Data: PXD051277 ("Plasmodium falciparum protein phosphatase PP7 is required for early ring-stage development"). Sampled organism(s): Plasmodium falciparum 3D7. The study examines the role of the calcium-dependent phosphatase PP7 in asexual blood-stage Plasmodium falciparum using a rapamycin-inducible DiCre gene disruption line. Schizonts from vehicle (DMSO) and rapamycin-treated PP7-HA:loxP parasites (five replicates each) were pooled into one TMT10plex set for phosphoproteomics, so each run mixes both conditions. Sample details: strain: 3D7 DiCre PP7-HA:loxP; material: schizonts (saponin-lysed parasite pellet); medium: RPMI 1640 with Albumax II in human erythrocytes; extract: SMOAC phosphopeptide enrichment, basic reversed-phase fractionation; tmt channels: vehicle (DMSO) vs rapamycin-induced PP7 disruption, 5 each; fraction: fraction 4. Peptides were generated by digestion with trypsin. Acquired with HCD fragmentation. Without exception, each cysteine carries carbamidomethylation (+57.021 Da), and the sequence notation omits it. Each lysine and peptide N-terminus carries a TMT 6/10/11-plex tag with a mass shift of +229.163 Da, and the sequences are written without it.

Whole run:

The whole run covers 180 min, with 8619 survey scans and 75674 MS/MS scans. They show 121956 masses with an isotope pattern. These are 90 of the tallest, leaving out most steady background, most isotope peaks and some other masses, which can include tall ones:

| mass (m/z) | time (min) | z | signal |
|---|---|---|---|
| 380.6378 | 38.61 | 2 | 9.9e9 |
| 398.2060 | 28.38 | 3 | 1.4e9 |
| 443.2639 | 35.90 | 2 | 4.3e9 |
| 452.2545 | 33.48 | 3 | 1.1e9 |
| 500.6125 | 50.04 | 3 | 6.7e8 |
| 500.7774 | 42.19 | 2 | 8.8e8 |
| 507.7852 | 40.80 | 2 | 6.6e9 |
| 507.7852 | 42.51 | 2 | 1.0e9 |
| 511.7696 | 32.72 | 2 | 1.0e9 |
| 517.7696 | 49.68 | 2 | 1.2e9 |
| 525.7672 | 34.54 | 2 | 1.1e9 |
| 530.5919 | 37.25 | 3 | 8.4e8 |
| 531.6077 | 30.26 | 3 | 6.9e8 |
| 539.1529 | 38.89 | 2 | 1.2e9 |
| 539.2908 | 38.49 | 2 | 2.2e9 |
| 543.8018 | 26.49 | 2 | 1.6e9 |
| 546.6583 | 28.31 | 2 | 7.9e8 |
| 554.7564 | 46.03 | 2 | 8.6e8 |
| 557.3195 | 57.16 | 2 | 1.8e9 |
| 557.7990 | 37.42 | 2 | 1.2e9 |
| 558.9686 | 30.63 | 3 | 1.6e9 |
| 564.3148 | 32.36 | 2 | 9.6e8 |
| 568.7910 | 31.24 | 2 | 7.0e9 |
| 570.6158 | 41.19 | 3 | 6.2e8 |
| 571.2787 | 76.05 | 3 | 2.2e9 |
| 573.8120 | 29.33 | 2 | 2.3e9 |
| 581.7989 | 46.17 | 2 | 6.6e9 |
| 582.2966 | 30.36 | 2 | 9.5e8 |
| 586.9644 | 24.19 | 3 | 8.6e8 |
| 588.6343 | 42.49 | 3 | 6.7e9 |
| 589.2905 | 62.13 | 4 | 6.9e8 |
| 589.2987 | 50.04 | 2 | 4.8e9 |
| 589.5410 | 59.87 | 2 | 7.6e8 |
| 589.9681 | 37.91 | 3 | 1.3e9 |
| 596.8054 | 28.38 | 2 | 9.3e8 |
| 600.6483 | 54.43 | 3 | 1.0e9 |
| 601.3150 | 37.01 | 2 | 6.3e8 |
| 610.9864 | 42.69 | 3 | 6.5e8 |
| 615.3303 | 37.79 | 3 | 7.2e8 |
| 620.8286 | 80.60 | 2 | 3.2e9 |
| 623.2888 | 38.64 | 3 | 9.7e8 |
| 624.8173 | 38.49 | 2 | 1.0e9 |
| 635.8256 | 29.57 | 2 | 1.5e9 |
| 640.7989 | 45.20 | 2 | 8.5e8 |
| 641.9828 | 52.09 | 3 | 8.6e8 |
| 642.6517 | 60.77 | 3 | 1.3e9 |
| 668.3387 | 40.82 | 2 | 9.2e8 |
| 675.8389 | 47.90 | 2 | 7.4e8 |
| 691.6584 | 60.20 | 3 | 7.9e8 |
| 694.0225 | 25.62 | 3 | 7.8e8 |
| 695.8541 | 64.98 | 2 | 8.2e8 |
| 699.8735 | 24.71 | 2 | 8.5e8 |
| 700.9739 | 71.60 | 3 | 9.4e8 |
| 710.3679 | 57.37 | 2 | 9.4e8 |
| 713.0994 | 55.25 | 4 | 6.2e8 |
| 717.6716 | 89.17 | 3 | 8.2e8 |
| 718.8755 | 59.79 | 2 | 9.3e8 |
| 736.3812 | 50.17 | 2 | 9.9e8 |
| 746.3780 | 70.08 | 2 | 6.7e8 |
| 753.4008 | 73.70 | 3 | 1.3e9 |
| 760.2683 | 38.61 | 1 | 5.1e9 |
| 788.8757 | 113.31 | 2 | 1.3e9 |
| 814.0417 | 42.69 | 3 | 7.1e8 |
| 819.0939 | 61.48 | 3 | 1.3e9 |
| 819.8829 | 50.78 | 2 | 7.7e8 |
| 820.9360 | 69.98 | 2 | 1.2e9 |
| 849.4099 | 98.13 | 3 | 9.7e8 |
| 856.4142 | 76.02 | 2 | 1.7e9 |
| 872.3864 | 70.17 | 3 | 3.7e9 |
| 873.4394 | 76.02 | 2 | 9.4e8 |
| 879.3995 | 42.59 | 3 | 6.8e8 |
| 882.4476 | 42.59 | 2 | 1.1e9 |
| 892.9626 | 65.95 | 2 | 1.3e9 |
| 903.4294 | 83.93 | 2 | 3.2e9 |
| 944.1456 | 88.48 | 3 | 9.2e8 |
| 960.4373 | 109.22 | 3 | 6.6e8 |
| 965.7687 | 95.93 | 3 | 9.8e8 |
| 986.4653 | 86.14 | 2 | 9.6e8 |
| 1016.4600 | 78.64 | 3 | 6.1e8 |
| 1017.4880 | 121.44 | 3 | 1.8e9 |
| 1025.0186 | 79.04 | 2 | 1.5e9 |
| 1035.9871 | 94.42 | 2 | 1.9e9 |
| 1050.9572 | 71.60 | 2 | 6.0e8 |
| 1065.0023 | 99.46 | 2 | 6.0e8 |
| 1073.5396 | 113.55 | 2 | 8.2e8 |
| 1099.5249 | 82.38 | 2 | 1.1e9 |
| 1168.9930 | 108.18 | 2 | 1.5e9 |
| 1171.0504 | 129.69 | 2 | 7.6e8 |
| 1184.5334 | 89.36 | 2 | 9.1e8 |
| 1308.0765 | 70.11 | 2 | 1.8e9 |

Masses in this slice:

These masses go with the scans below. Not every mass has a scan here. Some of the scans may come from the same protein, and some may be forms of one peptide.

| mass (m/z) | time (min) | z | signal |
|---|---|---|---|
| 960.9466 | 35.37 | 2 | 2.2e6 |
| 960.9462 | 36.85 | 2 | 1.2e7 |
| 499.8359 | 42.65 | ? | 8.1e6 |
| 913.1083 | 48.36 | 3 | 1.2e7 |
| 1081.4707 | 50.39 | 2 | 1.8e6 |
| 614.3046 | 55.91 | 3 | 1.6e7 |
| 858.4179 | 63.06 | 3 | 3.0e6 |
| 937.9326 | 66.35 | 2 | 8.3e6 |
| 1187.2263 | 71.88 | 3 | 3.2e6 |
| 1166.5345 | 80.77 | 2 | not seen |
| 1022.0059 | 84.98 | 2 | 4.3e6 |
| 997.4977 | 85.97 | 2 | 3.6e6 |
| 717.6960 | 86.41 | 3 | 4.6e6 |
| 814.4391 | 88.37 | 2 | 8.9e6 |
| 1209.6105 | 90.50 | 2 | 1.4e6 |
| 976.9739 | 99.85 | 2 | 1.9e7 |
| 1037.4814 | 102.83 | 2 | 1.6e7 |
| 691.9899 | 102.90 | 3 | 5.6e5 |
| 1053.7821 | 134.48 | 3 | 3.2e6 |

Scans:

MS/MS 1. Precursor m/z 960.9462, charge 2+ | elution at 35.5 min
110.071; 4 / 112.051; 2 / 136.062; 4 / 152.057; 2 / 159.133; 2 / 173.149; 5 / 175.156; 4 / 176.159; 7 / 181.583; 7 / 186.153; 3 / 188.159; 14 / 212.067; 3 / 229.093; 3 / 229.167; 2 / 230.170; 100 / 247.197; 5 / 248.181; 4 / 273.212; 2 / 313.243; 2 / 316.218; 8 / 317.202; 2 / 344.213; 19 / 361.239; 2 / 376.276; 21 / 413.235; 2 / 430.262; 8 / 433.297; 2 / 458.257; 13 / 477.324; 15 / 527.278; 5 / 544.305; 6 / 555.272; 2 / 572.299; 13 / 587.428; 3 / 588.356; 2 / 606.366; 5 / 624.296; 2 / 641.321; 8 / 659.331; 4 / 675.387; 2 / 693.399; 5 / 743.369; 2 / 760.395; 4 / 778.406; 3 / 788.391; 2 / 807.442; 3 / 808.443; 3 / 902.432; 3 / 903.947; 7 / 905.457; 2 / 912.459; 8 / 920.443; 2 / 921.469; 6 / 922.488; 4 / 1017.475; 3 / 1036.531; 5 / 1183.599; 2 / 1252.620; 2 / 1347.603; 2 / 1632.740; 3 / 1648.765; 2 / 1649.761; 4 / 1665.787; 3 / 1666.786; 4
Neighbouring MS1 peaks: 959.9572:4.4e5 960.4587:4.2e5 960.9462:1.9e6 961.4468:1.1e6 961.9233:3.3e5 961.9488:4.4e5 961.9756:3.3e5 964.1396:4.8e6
Match: NNNS(+79.97)FNNNSETK - strong, 95%
Protein: RING-type E3 ubiquitin transferase (PF3D7_1233600, Q8I586)
Interpreted peaks: 376.276 = y1 | 477.324 = y2 | 606.366 = y3 | 693.399 = y4 | 807.442 = y5 | 344.213 = b1 | 458.257 = b2 | 572.299 = b3 | 588.356 = y3-18 | 675.387 = y4-18 | 555.272 = b3-17 | 641.321 = b4-98 | 788.391 = b5-98 | 902.432 = b6-98 | 316.218 = a1 | 430.262 = a2 | 544.305 = a3 | 230.170 = whole tag

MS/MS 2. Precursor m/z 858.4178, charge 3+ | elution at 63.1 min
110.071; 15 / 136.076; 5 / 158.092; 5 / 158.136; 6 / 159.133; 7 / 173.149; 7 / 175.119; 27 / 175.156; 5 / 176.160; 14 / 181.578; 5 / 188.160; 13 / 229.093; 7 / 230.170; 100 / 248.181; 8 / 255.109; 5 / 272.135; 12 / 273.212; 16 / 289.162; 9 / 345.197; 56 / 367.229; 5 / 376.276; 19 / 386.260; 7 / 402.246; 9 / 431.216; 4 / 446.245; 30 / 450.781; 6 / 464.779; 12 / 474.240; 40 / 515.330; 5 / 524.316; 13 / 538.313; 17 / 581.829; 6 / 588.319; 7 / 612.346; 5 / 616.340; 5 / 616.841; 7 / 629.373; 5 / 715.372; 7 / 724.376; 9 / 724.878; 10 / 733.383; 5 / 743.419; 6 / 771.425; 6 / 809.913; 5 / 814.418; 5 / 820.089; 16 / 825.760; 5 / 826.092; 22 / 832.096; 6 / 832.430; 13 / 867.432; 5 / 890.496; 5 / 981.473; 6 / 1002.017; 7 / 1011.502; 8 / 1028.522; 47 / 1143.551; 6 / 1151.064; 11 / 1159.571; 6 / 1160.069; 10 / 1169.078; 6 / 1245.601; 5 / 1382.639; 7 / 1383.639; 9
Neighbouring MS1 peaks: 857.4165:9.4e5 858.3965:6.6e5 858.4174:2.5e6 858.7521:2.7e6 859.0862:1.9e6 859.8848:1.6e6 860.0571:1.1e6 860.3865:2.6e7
Match: DEPKFSS(+79.97)TDGNNNNIINR - strong, 85%; or DEPKFS(+79.97)STDGNNNNIINR - very weak, 10%
Protein: RING-type E3 ubiquitin transferase (PF3D7_1233600, Q8I586)
Interpreted peaks, assuming the first: 175.119 = y1 | 289.162 = y2 | 402.246 = y3 | 515.330 = y4 | 629.373 = y5 | 743.419 = y6 | 1028.522 = y9 | 1143.551 = y10 | 345.197 = b1 | 474.240 = b2 | 464.779 = b4^2 | 538.313 = b5^2 | 581.829 = b6^2 | 158.092 = y1-17 | 272.135 = y2-17 | 612.346 = y5-17 | 1011.502 = y9-17 | 616.340 = b7-98^2 | 724.376 = b9-98^2 | 809.913 = b11-98^2 | 446.245 = a2 | 825.760 = precursor-98^3 | 229.093 = internal NN | 230.170 = whole tag | 616.841 = b7-98^2 13C | 724.878 = b9-98^2 13C

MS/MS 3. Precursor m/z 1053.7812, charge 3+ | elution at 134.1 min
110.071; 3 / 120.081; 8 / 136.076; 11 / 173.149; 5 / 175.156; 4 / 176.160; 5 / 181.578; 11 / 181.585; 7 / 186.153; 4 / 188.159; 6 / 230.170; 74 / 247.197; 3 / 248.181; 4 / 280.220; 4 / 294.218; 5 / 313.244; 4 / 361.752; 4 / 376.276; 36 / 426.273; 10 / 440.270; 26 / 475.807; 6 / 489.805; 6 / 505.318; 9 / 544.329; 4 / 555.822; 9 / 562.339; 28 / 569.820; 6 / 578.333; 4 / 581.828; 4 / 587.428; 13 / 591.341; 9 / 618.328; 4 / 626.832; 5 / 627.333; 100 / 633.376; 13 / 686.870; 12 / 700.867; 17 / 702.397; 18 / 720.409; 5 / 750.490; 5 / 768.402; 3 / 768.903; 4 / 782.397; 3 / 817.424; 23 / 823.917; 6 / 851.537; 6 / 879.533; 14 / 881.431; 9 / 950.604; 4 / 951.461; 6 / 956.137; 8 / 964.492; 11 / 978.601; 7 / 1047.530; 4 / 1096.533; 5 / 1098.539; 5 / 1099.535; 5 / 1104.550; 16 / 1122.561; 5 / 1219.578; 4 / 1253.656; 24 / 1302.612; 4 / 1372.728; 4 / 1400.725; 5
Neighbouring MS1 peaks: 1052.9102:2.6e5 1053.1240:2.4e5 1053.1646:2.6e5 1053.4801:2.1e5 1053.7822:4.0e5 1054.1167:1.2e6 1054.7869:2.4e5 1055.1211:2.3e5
Match: KYEVCDFYT(+79.97)DGT(+79.97)FDS(+79.97)AGEK - very strong, 98%
Protein: RING-type E3 ubiquitin transferase (PF3D7_1233600, Q8I586)
Interpreted peaks: 376.276 = y1 | 505.318 = y2 | 562.339 = y3 | 633.376 = y4 | 587.428 = b1 | 294.218 = b1^2 | 750.490 = b2 | 879.533 = b3 | 440.270 = b3^2 | 978.601 = b4 | 489.805 = b4^2 | 569.820 = b5^2 | 1253.656 = b6 | 627.333 = b6^2 | 1400.725 = b7 | 700.867 = b7^2 | 782.397 = b8^2 | 544.329 = y3-18 | 702.397 = y5-98 | 817.424 = y6-98 | 964.492 = y7-98 | 618.328 = b6-18^2 | 823.917 = b9-98^2 | 881.431 = b10-98^2 | 851.537 = a3 | 950.604 = a4 | 1372.728 = a7 | 120.081 = immonium F | 136.076 = immonium Y | 230.170 = whole tag

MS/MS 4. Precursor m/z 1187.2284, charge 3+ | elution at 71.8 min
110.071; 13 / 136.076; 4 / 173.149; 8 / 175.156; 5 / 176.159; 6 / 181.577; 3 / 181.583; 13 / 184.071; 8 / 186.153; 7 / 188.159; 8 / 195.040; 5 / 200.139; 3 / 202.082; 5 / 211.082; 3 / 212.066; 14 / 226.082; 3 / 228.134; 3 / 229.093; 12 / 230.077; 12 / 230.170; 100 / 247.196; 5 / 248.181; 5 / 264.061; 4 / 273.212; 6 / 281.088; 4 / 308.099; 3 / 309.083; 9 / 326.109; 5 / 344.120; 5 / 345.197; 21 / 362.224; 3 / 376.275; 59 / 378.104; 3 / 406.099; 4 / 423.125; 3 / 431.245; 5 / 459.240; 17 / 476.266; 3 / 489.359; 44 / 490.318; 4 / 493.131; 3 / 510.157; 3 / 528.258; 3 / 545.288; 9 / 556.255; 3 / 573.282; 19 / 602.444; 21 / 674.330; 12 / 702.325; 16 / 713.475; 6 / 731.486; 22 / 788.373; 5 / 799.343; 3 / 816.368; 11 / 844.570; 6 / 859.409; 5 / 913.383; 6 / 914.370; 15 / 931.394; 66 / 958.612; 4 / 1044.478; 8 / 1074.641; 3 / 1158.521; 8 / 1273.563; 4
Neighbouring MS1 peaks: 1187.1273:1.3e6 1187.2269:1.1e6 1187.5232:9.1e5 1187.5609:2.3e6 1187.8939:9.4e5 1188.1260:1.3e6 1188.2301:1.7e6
Match: DNNENDINNTNNNNNNSNNNDNIEILK - very strong, 99%
Protein: Protein transport protein USE1, putative (PF3D7_0710800, Q8IBY2)
Interpreted peaks: 376.275 = y1 | 489.359 = y2 | 602.444 = y3 | 731.486 = y4 | 844.570 = y5 | 958.612 = y6 | 345.197 = b1 | 459.240 = b2 | 573.282 = b3 | 702.325 = b4 | 816.368 = b5 | 931.394 = b6 | 1044.478 = b7 | 1158.521 = b8 | 713.475 = y4-18 | 556.255 = b3-17 | 799.343 = b5-17 | 913.383 = b6-18 | 914.370 = b6-17 | 431.245 = a2 | 545.288 = a3 | 674.330 = a4 | 788.373 = a5 | 184.071 = internal NS-18 | 200.139 = internal IN-28 | 202.082 = internal NS | 228.134 = internal IN | 229.093 = internal NN | 230.077 = internal ND | 344.120 = internal NND | 230.170 = whole tag

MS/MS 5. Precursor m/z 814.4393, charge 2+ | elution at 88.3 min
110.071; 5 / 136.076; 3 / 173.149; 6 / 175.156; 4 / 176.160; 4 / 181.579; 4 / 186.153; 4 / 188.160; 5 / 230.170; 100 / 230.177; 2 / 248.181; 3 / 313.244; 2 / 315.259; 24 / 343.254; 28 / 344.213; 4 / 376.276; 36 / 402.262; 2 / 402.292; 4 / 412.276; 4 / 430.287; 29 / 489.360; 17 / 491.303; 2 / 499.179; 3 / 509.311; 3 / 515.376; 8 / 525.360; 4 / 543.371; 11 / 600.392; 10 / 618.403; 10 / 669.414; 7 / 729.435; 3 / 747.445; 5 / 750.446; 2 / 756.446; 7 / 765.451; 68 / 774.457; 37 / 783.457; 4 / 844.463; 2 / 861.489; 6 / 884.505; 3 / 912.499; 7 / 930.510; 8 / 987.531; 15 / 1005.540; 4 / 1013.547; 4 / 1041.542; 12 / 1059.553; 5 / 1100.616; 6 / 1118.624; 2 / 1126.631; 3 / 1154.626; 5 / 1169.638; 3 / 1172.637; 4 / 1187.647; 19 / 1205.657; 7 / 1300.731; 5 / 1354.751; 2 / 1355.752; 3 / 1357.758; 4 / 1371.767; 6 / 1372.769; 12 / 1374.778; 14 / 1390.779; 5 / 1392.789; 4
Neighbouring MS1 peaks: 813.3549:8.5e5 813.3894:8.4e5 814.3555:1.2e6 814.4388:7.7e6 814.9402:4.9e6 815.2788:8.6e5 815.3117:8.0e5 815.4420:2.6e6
Match: ISIGS(+79.97)NEEIK - very strong, 99%
Protein: Protein transport protein USE1, putative (PF3D7_0710800, Q8IBY2)
Interpreted peaks: 376.276 = y1 | 489.360 = y2 | 618.403 = y3 | 747.445 = y4 | 861.489 = y5 | 343.254 = b1 | 430.287 = b2 | 543.371 = b3 | 600.392 = b4 | 729.435 = y4-18 | 844.463 = y5-17 | 930.510 = y6-98 | 987.531 = y7-98 | 1100.616 = y8-98 | 1187.647 = y9-98 | 412.276 = b2-18 | 525.360 = b3-18 | 669.414 = b5-98 | 783.457 = b6-98 | 912.499 = b7-98 | 1041.542 = b8-98 | 1154.626 = b9-98 | 315.259 = a1 | 402.292 = a2 | 515.376 = a3 | 765.451 = precursor-98^2 | 230.170 = whole tag

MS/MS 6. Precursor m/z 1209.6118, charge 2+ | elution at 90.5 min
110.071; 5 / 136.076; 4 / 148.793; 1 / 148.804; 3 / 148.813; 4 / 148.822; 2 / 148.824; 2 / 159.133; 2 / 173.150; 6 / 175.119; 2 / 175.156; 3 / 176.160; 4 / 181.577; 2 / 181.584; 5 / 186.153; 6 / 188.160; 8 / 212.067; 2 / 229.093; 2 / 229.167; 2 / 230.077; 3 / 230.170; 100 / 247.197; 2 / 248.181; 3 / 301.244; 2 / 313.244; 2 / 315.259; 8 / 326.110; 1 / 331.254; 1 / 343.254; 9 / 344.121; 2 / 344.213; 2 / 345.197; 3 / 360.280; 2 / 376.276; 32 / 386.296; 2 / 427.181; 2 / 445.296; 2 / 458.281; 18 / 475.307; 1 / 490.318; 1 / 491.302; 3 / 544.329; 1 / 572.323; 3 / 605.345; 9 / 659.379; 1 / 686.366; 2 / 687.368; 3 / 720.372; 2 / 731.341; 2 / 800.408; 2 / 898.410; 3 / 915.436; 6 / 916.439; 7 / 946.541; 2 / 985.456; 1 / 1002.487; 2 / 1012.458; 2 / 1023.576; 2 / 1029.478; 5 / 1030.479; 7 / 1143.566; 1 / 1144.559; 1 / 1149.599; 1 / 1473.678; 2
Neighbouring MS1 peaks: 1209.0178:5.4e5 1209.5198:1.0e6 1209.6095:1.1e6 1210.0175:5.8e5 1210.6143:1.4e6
Match: LDNNNDNIQSDLLDNDK - very strong, 99%
Protein: RING-type E3 ubiquitin transferase (PF3D7_1233600, Q8I586)
Interpreted peaks: 376.276 = y1 | 491.302 = y2 | 605.345 = y3 | 720.372 = y4 | 946.541 = y6 | 343.254 = b1 | 458.281 = b2 | 572.323 = b3 | 686.366 = b4 | 800.408 = b5 | 915.436 = b6 | 1029.478 = b7 | 898.410 = b6-17 | 1012.458 = b7-17 | 315.259 = a1 | 544.329 = a3 | 344.121 = internal DNN | 230.170 = whole tag | 916.439 = b6 13C

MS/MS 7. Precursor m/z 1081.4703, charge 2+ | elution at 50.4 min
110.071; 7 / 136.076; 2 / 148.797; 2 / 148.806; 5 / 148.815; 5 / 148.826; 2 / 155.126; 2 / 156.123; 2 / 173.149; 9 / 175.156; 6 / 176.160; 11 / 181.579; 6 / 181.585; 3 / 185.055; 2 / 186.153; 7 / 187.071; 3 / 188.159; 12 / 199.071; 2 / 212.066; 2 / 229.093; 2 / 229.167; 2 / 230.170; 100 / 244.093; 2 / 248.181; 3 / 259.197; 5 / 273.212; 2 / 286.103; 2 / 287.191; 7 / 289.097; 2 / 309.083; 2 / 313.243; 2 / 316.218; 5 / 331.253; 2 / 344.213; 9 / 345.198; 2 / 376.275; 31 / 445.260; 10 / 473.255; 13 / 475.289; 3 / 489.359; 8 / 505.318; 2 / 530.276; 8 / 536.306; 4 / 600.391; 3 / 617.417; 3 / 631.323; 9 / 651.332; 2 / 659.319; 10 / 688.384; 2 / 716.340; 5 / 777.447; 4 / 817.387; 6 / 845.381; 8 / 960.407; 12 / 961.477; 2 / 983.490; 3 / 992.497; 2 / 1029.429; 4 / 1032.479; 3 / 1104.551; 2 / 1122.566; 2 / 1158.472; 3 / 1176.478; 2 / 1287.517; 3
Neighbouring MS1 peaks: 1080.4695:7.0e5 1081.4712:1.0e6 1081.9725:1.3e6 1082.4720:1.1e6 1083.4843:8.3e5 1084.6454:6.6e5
Match: GGEGEGEDS(+79.97)EECQIK - very strong, 99%
Protein: RING-type E3 ubiquitin transferase (PF3D7_1233600, Q8I586)
Interpreted peaks: 376.275 = y1 | 489.359 = y2 | 617.417 = y3 | 777.447 = y4 | 287.191 = b1 | 344.213 = b2 | 473.255 = b3 | 530.276 = b4 | 659.319 = b5 | 716.340 = b6 | 845.381 = b7 | 960.407 = b8 | 600.391 = y3-17 | 1104.551 = y7-98 | 1029.429 = b9-98 | 1158.472 = b10-98 | 1287.517 = b11-98 | 259.197 = a1 | 316.218 = a2 | 445.260 = a3 | 631.323 = a5 | 817.387 = a7 | 1032.479 = precursor-98^2 | 244.093 = internal GEG | 230.170 = whole tag

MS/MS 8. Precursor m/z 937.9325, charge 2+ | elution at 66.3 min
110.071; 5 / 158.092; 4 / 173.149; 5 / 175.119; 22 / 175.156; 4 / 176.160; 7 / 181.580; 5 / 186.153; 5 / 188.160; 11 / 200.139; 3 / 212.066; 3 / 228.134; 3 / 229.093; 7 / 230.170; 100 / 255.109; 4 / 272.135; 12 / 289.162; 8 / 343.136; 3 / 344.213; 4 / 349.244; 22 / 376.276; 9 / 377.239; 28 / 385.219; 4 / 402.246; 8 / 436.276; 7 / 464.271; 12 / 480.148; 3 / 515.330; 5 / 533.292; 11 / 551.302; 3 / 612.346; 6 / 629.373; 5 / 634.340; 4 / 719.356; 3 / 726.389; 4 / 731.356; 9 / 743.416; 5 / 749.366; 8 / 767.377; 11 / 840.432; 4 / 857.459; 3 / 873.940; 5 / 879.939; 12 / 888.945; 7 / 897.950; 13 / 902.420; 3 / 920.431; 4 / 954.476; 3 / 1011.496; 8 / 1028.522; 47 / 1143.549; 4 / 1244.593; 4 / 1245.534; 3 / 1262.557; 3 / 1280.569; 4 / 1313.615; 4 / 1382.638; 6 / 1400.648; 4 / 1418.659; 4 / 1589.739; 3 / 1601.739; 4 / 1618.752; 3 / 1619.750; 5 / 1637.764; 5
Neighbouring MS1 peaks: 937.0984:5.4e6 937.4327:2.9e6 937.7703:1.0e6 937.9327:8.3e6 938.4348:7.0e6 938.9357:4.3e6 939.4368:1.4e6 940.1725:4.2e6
Against scan 2, the neutral mass is about 698.38 Da lighter. Recurring here: that scan's y1, y2, y3, y4, y5, y6, y9 and y10.
Match: FSS(+79.97)TDGNNNNIINR - moderate, 70%; or FSST(+79.97)DGNNNNIINR - very weak, 30%
Protein: RING-type E3 ubiquitin transferase (PF3D7_1233600, Q8I586)
Interpreted peaks, assuming the first: 175.119 = y1 | 289.162 = y2 | 402.246 = y3 | 515.330 = y4 | 629.373 = y5 | 743.416 = y6 | 857.459 = y7 | 1028.522 = y9 | 1143.549 = y10 | 1244.593 = y11 | 377.239 = b1 | 464.271 = b2 | 158.092 = y1-17 | 272.135 = y2-17 | 385.219 = y3-17 | 612.346 = y5-17 | 726.389 = y6-17 | 840.432 = y7-17 | 954.476 = y8-17 | 1011.496 = y9-17 | 1313.615 = y12-98 | 1400.648 = y13-98 | 533.292 = b3-98 | 634.340 = b4-98 | 749.366 = b5-98 | 920.431 = b7-98 | 1262.557 = b10-98 | 349.244 = a1 | 436.276 = a2 | 888.945 = precursor-98^2 | 200.139 = internal NI-28 | 228.134 = internal NI | 229.093 = internal NN | 343.136 = internal NNN | 230.170 = whole tag

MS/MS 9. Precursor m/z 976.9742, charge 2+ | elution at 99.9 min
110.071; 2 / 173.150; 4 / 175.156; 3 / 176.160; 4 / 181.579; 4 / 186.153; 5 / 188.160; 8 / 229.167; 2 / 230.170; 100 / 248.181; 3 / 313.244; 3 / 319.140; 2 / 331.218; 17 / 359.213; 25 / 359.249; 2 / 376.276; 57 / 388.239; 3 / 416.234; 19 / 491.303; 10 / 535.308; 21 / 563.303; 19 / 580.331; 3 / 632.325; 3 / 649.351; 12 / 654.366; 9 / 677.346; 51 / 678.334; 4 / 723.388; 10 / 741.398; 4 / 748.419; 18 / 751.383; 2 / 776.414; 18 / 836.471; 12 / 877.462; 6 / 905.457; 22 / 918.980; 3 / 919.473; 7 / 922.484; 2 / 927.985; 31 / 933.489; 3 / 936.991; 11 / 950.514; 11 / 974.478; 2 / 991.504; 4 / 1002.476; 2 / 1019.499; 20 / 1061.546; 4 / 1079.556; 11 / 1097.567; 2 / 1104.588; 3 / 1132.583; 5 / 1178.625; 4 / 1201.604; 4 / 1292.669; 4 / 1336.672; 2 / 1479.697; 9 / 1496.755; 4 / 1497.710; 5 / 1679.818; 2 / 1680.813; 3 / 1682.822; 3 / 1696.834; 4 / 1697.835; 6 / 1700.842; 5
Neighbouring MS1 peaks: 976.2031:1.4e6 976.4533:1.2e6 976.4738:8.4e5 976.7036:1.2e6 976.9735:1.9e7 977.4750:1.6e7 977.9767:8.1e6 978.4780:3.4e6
Match: EGFNVENLS(+79.97)YDK - very strong, 99%
Protein: RING-type E3 ubiquitin transferase (PF3D7_1233600, Q8I586)
Interpreted peaks: 376.276 = y1 | 491.303 = y2 | 654.366 = y3 | 359.213 = b1 | 416.234 = b2 | 563.303 = b3 | 677.346 = b4 | 776.414 = b5 | 905.457 = b6 | 1019.499 = b7 | 1132.583 = b8 | 359.249 = y1-17 | 723.388 = y4-98 | 836.471 = y5-98 | 950.514 = y6-98 | 1079.556 = y7-98 | 1178.625 = y8-98 | 1292.669 = y9-98 | 1496.755 = y11-98 | 1002.476 = b7-17 | 1201.604 = b9-98 | 1479.697 = b11-98 | 331.218 = a1 | 388.239 = a2 | 535.308 = a3 | 649.351 = a4 | 748.419 = a5 | 877.462 = a6 | 991.504 = a7 | 1104.588 = a8 | 927.985 = precursor-98^2 | 319.140 = internal GFN | 230.170 = whole tag

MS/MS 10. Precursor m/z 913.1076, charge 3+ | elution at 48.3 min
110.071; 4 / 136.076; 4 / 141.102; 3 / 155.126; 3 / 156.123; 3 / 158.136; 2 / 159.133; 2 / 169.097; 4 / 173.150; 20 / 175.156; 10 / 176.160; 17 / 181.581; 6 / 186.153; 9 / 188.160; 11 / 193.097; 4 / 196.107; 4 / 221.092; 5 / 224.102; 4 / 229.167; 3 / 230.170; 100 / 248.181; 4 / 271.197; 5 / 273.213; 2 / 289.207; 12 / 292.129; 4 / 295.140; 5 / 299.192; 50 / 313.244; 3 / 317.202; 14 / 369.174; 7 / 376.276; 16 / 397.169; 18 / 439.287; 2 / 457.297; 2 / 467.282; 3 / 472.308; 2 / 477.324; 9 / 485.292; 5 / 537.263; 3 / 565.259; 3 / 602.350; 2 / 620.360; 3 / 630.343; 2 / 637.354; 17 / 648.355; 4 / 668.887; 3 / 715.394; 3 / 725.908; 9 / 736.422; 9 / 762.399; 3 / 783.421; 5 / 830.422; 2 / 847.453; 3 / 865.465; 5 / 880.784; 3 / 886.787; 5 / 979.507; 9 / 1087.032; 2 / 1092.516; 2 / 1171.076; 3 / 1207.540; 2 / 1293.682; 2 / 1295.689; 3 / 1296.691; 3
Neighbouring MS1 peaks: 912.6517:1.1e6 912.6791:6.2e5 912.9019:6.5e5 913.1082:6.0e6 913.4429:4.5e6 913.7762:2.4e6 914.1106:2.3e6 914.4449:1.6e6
Match: SPAYNT(+79.97)NDDNKNEVCTK - weak, 55%; or S(+79.97)PAYNTNDDNKNEVCTK - weak, 45%
Protein: RING-type E3 ubiquitin transferase (PF3D7_1233600, Q8I586)
Interpreted peaks, assuming the first: 376.276 = y1 | 477.324 = y2 | 637.354 = y3 | 736.422 = y4 | 865.465 = y5 | 979.507 = y6 | 668.887 = y7^2 | 725.908 = y8^2 | 783.421 = y9^2 | 317.202 = b1 | 485.292 = b3 | 648.355 = b4 | 762.399 = b5 | 847.453 = y5-18 | 467.282 = b3-18 | 630.343 = b4-18 | 289.207 = a1 | 457.297 = a3 | 620.360 = a4 | 715.394 = internal NKNE | 136.076 = immonium Y | 230.170 = whole tag

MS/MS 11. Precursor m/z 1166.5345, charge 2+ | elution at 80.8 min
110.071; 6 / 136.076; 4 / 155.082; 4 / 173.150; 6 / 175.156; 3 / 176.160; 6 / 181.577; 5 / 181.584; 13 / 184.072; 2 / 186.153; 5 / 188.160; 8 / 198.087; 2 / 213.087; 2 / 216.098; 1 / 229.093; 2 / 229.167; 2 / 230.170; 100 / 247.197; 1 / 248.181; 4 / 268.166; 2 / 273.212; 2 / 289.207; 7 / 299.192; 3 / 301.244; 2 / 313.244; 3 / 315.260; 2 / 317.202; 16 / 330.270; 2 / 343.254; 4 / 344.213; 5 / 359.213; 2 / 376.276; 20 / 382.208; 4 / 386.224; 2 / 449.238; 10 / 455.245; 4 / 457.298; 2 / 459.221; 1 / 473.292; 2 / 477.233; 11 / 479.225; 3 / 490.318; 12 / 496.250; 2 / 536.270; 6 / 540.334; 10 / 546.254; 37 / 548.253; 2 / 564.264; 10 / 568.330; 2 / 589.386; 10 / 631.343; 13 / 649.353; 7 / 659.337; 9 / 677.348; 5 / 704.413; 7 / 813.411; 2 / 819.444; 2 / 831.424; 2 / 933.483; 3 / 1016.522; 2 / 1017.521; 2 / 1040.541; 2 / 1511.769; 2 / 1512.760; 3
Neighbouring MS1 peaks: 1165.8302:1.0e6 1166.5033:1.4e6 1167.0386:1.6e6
Match: SCS(+79.97)IPGLNNM(+15.99)NDDVNK - very strong, 99%
Protein: RING-type E3 ubiquitin transferase (PF3D7_1233600, Q8I586)
Interpreted peaks: 376.276 = y1 | 490.318 = y2 | 589.386 = y3 | 704.413 = y4 | 819.444 = y5 | 933.483 = y6 | 317.202 = b1 | 477.233 = b2 | 473.292 = y2-17 | 1016.522 = y7-64 | 1511.769 = y12-64 | 459.221 = b2-18 | 546.254 = b3-98 | 659.337 = b4-98 | 813.411 = b6-98 | 1040.541 = b8-98 | 289.207 = a1 | 449.238 = a2 | 268.166 = internal IPG | 382.208 = internal PGLN | 496.250 = internal PGLNN | 230.170 = whole tag | 1017.521 = y7-64 13C | 1512.760 = y12-64 13C

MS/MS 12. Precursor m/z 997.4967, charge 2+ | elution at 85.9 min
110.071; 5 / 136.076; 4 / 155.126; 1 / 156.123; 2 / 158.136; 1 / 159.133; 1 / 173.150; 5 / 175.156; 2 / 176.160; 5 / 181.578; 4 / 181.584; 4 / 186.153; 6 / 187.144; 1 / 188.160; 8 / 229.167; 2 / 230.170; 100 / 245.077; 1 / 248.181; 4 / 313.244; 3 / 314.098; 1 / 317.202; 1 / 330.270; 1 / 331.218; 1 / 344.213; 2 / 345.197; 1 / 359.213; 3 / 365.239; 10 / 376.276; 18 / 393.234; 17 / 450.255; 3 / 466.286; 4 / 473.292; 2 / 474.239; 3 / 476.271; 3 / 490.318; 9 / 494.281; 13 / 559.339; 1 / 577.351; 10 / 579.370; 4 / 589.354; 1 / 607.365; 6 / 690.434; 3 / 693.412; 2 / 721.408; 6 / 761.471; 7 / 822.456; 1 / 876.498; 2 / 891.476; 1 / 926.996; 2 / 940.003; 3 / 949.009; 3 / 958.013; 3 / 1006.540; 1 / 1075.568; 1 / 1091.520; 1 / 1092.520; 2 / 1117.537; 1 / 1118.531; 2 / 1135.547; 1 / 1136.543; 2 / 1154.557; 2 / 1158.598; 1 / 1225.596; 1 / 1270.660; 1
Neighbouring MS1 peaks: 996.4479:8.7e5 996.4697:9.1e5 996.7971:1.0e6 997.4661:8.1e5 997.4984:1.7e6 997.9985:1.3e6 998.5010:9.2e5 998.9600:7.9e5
Match: YTLNTS(+79.97)EDALSNK - strong, 95%
Protein: RING-type E3 ubiquitin transferase (PF3D7_1233600, Q8I586)
Interpreted peaks: 376.276 = y1 | 490.318 = y2 | 577.351 = y3 | 690.434 = y4 | 761.471 = y5 | 876.498 = y6 | 393.234 = b1 | 494.281 = b2 | 607.365 = b3 | 721.408 = b4 | 822.456 = b5 | 473.292 = y2-17 | 559.339 = y3-18 | 476.271 = b2-18 | 589.354 = b3-18 | 891.476 = b6-98 | 1135.547 = b8-98 | 365.239 = a1 | 466.286 = a2 | 579.370 = a3 | 693.412 = a4 | 136.076 = immonium Y | 230.170 = whole tag

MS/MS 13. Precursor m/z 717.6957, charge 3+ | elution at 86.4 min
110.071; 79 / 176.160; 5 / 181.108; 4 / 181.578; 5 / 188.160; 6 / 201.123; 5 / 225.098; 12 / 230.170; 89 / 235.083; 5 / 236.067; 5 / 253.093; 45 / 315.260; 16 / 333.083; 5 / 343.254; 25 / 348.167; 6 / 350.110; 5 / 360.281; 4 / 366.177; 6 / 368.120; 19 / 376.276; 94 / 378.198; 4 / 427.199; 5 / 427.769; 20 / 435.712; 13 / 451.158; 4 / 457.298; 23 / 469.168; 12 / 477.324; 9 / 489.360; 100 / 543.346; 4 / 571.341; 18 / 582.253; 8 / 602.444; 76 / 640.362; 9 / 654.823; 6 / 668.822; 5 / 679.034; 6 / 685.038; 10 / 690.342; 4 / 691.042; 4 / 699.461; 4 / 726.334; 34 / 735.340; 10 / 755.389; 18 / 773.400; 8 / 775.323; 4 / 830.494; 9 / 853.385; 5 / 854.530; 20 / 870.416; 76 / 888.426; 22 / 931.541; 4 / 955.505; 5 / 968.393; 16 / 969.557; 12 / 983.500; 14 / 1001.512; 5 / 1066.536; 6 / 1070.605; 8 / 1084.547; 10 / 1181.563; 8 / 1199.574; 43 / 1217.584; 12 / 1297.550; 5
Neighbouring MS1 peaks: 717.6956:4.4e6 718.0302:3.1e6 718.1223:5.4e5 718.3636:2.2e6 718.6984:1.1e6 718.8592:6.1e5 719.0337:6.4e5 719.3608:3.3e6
Match: INNS(+79.97)DDLTDHDILK - very strong, 99%
Protein: Protein transport protein USE1, putative (PF3D7_0710800, Q8IBY2)
Interpreted peaks: 376.276 = y1 | 489.360 = y2 | 602.444 = y3 | 854.530 = y5 | 427.769 = y5^2 | 969.557 = y6 | 1070.605 = y7 | 343.254 = b1 | 457.298 = b2 | 571.341 = b3 | 968.393 = b6 | 1297.550 = b9 | 775.323 = b11^2 | 699.461 = y4-18 | 640.362 = b4-98 | 755.389 = b5-98 | 870.416 = b6-98 | 983.500 = b7-98 | 1084.547 = b8-98 | 1199.574 = b9-98 | 668.822 = b10-98^2 | 726.334 = b11-98^2 | 315.260 = a1 | 543.346 = a3 | 685.038 = precursor-98^3 | 225.098 = internal DH-28 | 253.093 = internal DH | 366.177 = internal HDI | 368.120 = internal DHD | 469.168 = internal TDHD | 110.071 = immonium H | 230.170 = whole tag

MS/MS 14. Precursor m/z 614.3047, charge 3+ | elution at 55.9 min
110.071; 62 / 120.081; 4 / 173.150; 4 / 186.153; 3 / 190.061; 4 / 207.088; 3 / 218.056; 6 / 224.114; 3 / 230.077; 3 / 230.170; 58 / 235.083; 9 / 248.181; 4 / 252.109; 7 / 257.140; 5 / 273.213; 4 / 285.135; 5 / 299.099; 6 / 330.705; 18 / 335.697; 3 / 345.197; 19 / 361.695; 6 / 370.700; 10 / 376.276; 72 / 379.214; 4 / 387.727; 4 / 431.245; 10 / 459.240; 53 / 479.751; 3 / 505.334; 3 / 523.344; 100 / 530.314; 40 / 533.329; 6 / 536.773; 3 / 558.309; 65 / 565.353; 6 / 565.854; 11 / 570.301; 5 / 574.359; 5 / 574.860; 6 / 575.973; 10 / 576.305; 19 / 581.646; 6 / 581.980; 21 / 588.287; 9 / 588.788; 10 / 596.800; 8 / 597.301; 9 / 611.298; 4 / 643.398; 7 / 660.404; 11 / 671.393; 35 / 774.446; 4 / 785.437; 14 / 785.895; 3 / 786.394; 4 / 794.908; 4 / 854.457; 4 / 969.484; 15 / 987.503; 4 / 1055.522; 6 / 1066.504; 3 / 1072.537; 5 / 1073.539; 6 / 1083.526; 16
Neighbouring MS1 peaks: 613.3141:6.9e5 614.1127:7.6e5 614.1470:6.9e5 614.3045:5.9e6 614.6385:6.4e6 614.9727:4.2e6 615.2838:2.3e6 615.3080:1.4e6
Match: DNVINS(+79.97)DNHFK - very strong, 99%
Protein: RING-type E3 ubiquitin transferase (PF3D7_1233600, Q8I586)
Interpreted peaks: 376.276 = y1 | 523.344 = y2 | 660.404 = y3 | 330.705 = y3^2 | 774.446 = y4 | 387.727 = y4^2 | 345.197 = b1 | 459.240 = b2 | 558.309 = b3 | 671.393 = b4 | 785.437 = b5 | 505.334 = y2-18 | 379.214 = y4-17^2 | 479.751 = y6-98^2 | 1072.537 = y7-98 | 536.773 = y7-98^2 | 854.457 = b6-98 | 969.484 = b7-98 | 1083.526 = b8-98 | 431.245 = a2 | 530.314 = a3 | 643.398 = a4 | 581.646 = precursor-98^3 | 224.114 = internal NH-28 | 230.077 = internal DN | 252.109 = internal NH | 257.140 = internal HF-28 | 285.135 = internal HF | 110.071 = immonium H | 120.081 = immonium F | 230.170 = whole tag | 1073.539 = y7-98 13C

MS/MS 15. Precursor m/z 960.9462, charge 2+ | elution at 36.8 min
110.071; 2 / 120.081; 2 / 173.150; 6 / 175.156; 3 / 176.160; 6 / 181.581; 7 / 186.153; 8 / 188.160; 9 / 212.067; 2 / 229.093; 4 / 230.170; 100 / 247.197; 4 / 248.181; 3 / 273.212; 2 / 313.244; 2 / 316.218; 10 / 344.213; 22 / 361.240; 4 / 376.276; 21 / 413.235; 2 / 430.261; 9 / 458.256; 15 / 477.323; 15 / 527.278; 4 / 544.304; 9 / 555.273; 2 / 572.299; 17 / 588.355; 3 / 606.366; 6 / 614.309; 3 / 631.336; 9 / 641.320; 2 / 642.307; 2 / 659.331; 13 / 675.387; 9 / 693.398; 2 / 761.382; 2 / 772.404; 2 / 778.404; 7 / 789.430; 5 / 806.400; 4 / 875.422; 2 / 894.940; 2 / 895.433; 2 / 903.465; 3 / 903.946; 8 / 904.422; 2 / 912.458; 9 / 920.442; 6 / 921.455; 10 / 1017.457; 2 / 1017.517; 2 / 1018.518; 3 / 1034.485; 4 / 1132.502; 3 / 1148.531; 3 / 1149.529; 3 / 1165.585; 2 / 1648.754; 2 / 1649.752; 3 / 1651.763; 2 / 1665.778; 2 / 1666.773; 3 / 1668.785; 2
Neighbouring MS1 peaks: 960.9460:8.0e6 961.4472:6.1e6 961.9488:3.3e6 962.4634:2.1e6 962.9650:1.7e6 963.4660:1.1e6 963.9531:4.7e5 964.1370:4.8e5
The same precursor as scan 1. A modification may sit on another residue here, which would move the fragments between the two sites. Recurring here: scan 1's b1, b2, b3, y1, y2 and y3.
Match: NNNSFNNNS(+79.97)ETK - very strong, 99%
Protein: RING-type E3 ubiquitin transferase (PF3D7_1233600, Q8I586)
Interpreted peaks: 376.276 = y1 | 477.323 = y2 | 606.366 = y3 | 344.213 = b1 | 458.256 = b2 | 572.299 = b3 | 659.331 = b4 | 806.400 = b5 | 920.442 = b6 | 1034.485 = b7 | 1148.531 = b8 | 588.355 = y3-18 | 675.387 = y4-98 | 789.430 = y5-98 | 903.465 = y6-98 | 1017.517 = y7-98 | 555.273 = b3-17 | 641.320 = b4-18 | 642.307 = b4-17 | 1017.457 = b7-17 | 316.218 = a1 | 430.261 = a2 | 544.304 = a3 | 631.336 = a4 | 778.404 = a5 | 229.093 = internal NN | 120.081 = immonium F | 230.170 = whole tag | 1149.529 = b8 13C

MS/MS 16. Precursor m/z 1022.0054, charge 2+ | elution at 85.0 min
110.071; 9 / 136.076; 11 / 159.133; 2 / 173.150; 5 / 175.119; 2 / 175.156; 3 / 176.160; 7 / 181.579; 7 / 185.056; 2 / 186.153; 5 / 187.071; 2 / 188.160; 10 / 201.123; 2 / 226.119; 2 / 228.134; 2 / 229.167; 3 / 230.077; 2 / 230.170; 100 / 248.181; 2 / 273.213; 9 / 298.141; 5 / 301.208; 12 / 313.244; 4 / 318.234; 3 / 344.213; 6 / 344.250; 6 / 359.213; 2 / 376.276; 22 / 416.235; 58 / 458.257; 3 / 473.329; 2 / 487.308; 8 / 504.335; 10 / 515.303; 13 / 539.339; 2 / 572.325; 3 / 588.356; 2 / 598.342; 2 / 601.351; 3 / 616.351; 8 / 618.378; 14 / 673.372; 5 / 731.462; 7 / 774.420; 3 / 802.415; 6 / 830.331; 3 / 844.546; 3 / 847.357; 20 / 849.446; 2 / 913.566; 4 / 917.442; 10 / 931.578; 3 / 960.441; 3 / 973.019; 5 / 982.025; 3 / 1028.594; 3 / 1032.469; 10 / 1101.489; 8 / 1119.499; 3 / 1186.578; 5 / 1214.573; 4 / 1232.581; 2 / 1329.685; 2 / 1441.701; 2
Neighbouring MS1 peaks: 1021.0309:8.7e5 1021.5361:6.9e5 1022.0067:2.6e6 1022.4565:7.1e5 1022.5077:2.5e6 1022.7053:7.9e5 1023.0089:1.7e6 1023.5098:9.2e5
Match: ADVTGEDDS(+79.97)LLNQK - very strong, 99%
Protein: RING-type E3 ubiquitin transferase (PF3D7_1233600, Q8I586)
Interpreted peaks: 376.276 = y1 | 504.335 = y2 | 618.378 = y3 | 731.462 = y4 | 844.546 = y5 | 301.208 = b1 | 416.235 = b2 | 515.303 = b3 | 616.351 = b4 | 673.372 = b5 | 802.415 = b6 | 917.442 = b7 | 1032.469 = b8 | 601.351 = y3-17 | 913.566 = y6-98 | 1028.594 = y7-98 | 1329.685 = y10-98 | 598.342 = b4-18 | 1101.489 = b9-98 | 1214.573 = b10-98 | 1441.701 = b12-98 | 273.213 = a1 | 487.308 = a3 | 588.356 = a4 | 774.420 = a6 | 973.019 = precursor-98^2 | 187.071 = internal GE | 201.123 = internal VT | 228.134 = internal LN | 230.170 = whole tag

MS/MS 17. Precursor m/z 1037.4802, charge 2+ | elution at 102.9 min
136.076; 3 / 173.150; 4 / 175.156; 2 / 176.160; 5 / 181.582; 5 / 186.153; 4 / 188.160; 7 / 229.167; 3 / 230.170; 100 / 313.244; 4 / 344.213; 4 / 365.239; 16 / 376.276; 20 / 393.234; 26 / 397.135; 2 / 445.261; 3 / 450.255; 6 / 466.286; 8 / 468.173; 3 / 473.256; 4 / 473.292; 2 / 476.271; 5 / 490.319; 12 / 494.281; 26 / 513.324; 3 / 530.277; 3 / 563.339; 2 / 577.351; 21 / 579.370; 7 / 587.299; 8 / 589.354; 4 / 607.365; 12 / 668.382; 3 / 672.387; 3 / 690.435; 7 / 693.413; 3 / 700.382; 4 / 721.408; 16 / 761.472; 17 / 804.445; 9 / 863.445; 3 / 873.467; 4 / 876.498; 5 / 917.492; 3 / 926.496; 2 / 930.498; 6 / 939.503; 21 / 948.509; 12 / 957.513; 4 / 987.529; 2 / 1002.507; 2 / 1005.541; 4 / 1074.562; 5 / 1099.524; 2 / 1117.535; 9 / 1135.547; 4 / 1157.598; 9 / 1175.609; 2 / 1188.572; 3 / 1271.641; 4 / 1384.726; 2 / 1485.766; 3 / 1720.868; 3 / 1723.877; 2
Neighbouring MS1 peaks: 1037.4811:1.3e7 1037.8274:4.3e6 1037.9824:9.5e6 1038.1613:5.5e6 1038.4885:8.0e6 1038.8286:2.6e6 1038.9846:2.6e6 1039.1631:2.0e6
Against scan 12, the neutral mass is about 79.97 Da heavier. Recurring here: that scan's b3, b4, y1, y2, y3, y4, y5 and y6.
Match: YTLNT(+79.97)S(+79.97)EDALSNK - very strong, 99%
Protein: RING-type E3 ubiquitin transferase (PF3D7_1233600, Q8I586)
Interpreted peaks: 376.276 = y1 | 490.319 = y2 | 577.351 = y3 | 690.435 = y4 | 761.472 = y5 | 876.498 = y6 | 1005.541 = y7 | 393.234 = b1 | 494.281 = b2 | 607.365 = b3 | 721.408 = b4 | 473.292 = y2-17 | 987.529 = y7-18 | 1074.562 = y8-98 | 476.271 = b2-18 | 589.354 = b3-18 | 804.445 = b5-98 | 365.239 = a1 | 466.286 = a2 | 579.370 = a3 | 693.413 = a4 | 136.076 = immonium Y | 230.170 = whole tag

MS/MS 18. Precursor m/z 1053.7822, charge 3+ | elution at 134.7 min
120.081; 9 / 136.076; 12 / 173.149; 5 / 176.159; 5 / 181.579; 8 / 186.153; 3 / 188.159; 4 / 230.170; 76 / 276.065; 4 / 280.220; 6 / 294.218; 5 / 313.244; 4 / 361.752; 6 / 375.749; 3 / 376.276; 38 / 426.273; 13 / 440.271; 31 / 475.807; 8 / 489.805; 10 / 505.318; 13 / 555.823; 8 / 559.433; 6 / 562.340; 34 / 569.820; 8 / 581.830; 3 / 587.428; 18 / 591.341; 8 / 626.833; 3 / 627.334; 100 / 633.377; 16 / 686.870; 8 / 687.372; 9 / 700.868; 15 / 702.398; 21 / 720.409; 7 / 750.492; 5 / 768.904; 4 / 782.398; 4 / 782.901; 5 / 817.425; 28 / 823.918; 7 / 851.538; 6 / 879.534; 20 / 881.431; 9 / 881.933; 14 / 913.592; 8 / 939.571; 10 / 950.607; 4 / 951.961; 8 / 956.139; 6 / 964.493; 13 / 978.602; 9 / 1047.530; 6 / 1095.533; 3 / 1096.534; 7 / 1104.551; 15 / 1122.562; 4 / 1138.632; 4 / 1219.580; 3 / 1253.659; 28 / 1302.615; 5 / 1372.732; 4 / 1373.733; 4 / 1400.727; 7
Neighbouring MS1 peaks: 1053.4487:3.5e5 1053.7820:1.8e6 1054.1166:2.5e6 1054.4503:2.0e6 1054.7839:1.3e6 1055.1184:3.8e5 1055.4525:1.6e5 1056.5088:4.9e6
Same precursor as scan 3. Recurring here: that scan's b6^2, b7, b7^2, b8^2, y1, y2, y3 and y4.
Match: KYEVCDFYT(+79.97)DGT(+79.97)FDS(+79.97)AGEK - very strong, 98%
Protein: RING-type E3 ubiquitin transferase (PF3D7_1233600, Q8I586)
Interpreted peaks: 376.276 = y1 | 505.318 = y2 | 562.340 = y3 | 633.377 = y4 | 587.428 = b1 | 294.218 = b1^2 | 750.492 = b2 | 375.749 = b2^2 | 879.534 = b3 | 440.271 = b3^2 | 978.602 = b4 | 489.805 = b4^2 | 1138.632 = b5 | 569.820 = b5^2 | 1253.659 = b6 | 627.334 = b6^2 | 1400.727 = b7 | 700.868 = b7^2 | 782.398 = b8^2 | 702.398 = y5-98 | 817.425 = y6-98 | 964.493 = y7-98 | 823.918 = b9-98^2 | 881.431 = b10-98^2 | 559.433 = a1 | 851.538 = a3 | 950.607 = a4 | 1372.732 = a7 | 276.065 = internal CD | 120.081 = immonium F | 136.076 = immonium Y | 230.170 = whole tag | 782.901 = b8^2 13C | 881.933 = b10-98^2 13C | 1373.733 = a7 13C

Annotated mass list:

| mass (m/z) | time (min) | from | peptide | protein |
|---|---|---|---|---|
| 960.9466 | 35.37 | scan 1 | NNNS(+79.97)FNNNSETK | RING-type E3 ubiquitin transferase (Q8I586) |
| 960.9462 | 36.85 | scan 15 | NNNSFNNNS(+79.97)ETK | RING-type E3 ubiquitin transferase (Q8I586) |
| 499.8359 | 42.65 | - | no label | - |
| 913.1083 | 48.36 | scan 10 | SPAYNT(+79.97)NDDNKNEVCTK (site uncertain) | RING-type E3 ubiquitin transferase (Q8I586) |
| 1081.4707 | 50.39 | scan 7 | GGEGEGEDS(+79.97)EECQIK | RING-type E3 ubiquitin transferase (Q8I586) |
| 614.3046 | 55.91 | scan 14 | DNVINS(+79.97)DNHFK | RING-type E3 ubiquitin transferase (Q8I586) |
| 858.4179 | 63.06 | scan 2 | DEPKFSS(+79.97)TDGNNNNIINR (site uncertain) | RING-type E3 ubiquitin transferase (Q8I586) |
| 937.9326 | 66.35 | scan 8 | FSS(+79.97)TDGNNNNIINR (site uncertain) | RING-type E3 ubiquitin transferase (Q8I586) |
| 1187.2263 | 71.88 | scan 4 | DNNENDINNTNNNNNNSNNNDNIEILK | Protein transport protein USE1, putative (Q8IBY2) |
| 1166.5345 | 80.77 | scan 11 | SCS(+79.97)IPGLNNM(+15.99)NDDVNK | RING-type E3 ubiquitin transferase (Q8I586) |
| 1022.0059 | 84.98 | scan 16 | ADVTGEDDS(+79.97)LLNQK | RING-type E3 ubiquitin transferase (Q8I586) |
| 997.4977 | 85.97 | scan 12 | YTLNTS(+79.97)EDALSNK | RING-type E3 ubiquitin transferase (Q8I586) |
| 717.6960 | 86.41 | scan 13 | INNS(+79.97)DDLTDHDILK | Protein transport protein USE1, putative (Q8IBY2) |
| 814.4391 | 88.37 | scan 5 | ISIGS(+79.97)NEEIK | Protein transport protein USE1, putative (Q8IBY2) |
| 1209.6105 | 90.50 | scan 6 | LDNNNDNIQSDLLDNDK | RING-type E3 ubiquitin transferase (Q8I586) |
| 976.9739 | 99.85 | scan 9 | EGFNVENLS(+79.97)YDK | RING-type E3 ubiquitin transferase (Q8I586) |
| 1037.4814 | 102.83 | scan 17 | YTLNT(+79.97)S(+79.97)EDALSNK | RING-type E3 ubiquitin transferase (Q8I586) |
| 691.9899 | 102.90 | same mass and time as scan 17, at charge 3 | YTLNT(+79.97)S(+79.97)EDALSNK | RING-type E3 ubiquitin transferase (Q8I586) |
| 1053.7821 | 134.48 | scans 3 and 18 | KYEVCDFYT(+79.97)DGT(+79.97)FDS(+79.97)AGEK | RING-type E3 ubiquitin transferase (Q8I586) |

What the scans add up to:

- Scans 1, 2, 3, 6, 7, 8, 9, 10, 11, 12, 14, 15, 16, 17 and 18: 12 peptides of RING-type E3 ubiquitin transferase (PF3D7_1233600, Q8I586). These scans cover residues 512-527, 641-657, 1229-1245, 1549-1562, 2044-2055, 2094-2111, 2129-2143, 3162-3180, 3559-3570, 4388-4398 and 4795-4807 of its 5439 residues.
- Scans 4, 5 and 13: 3 peptides of Protein transport protein USE1, putative (PF3D7_0710800, Q8IBY2). These scans cover residues 53-66, 158-167 and 214-240 of its 376 residues.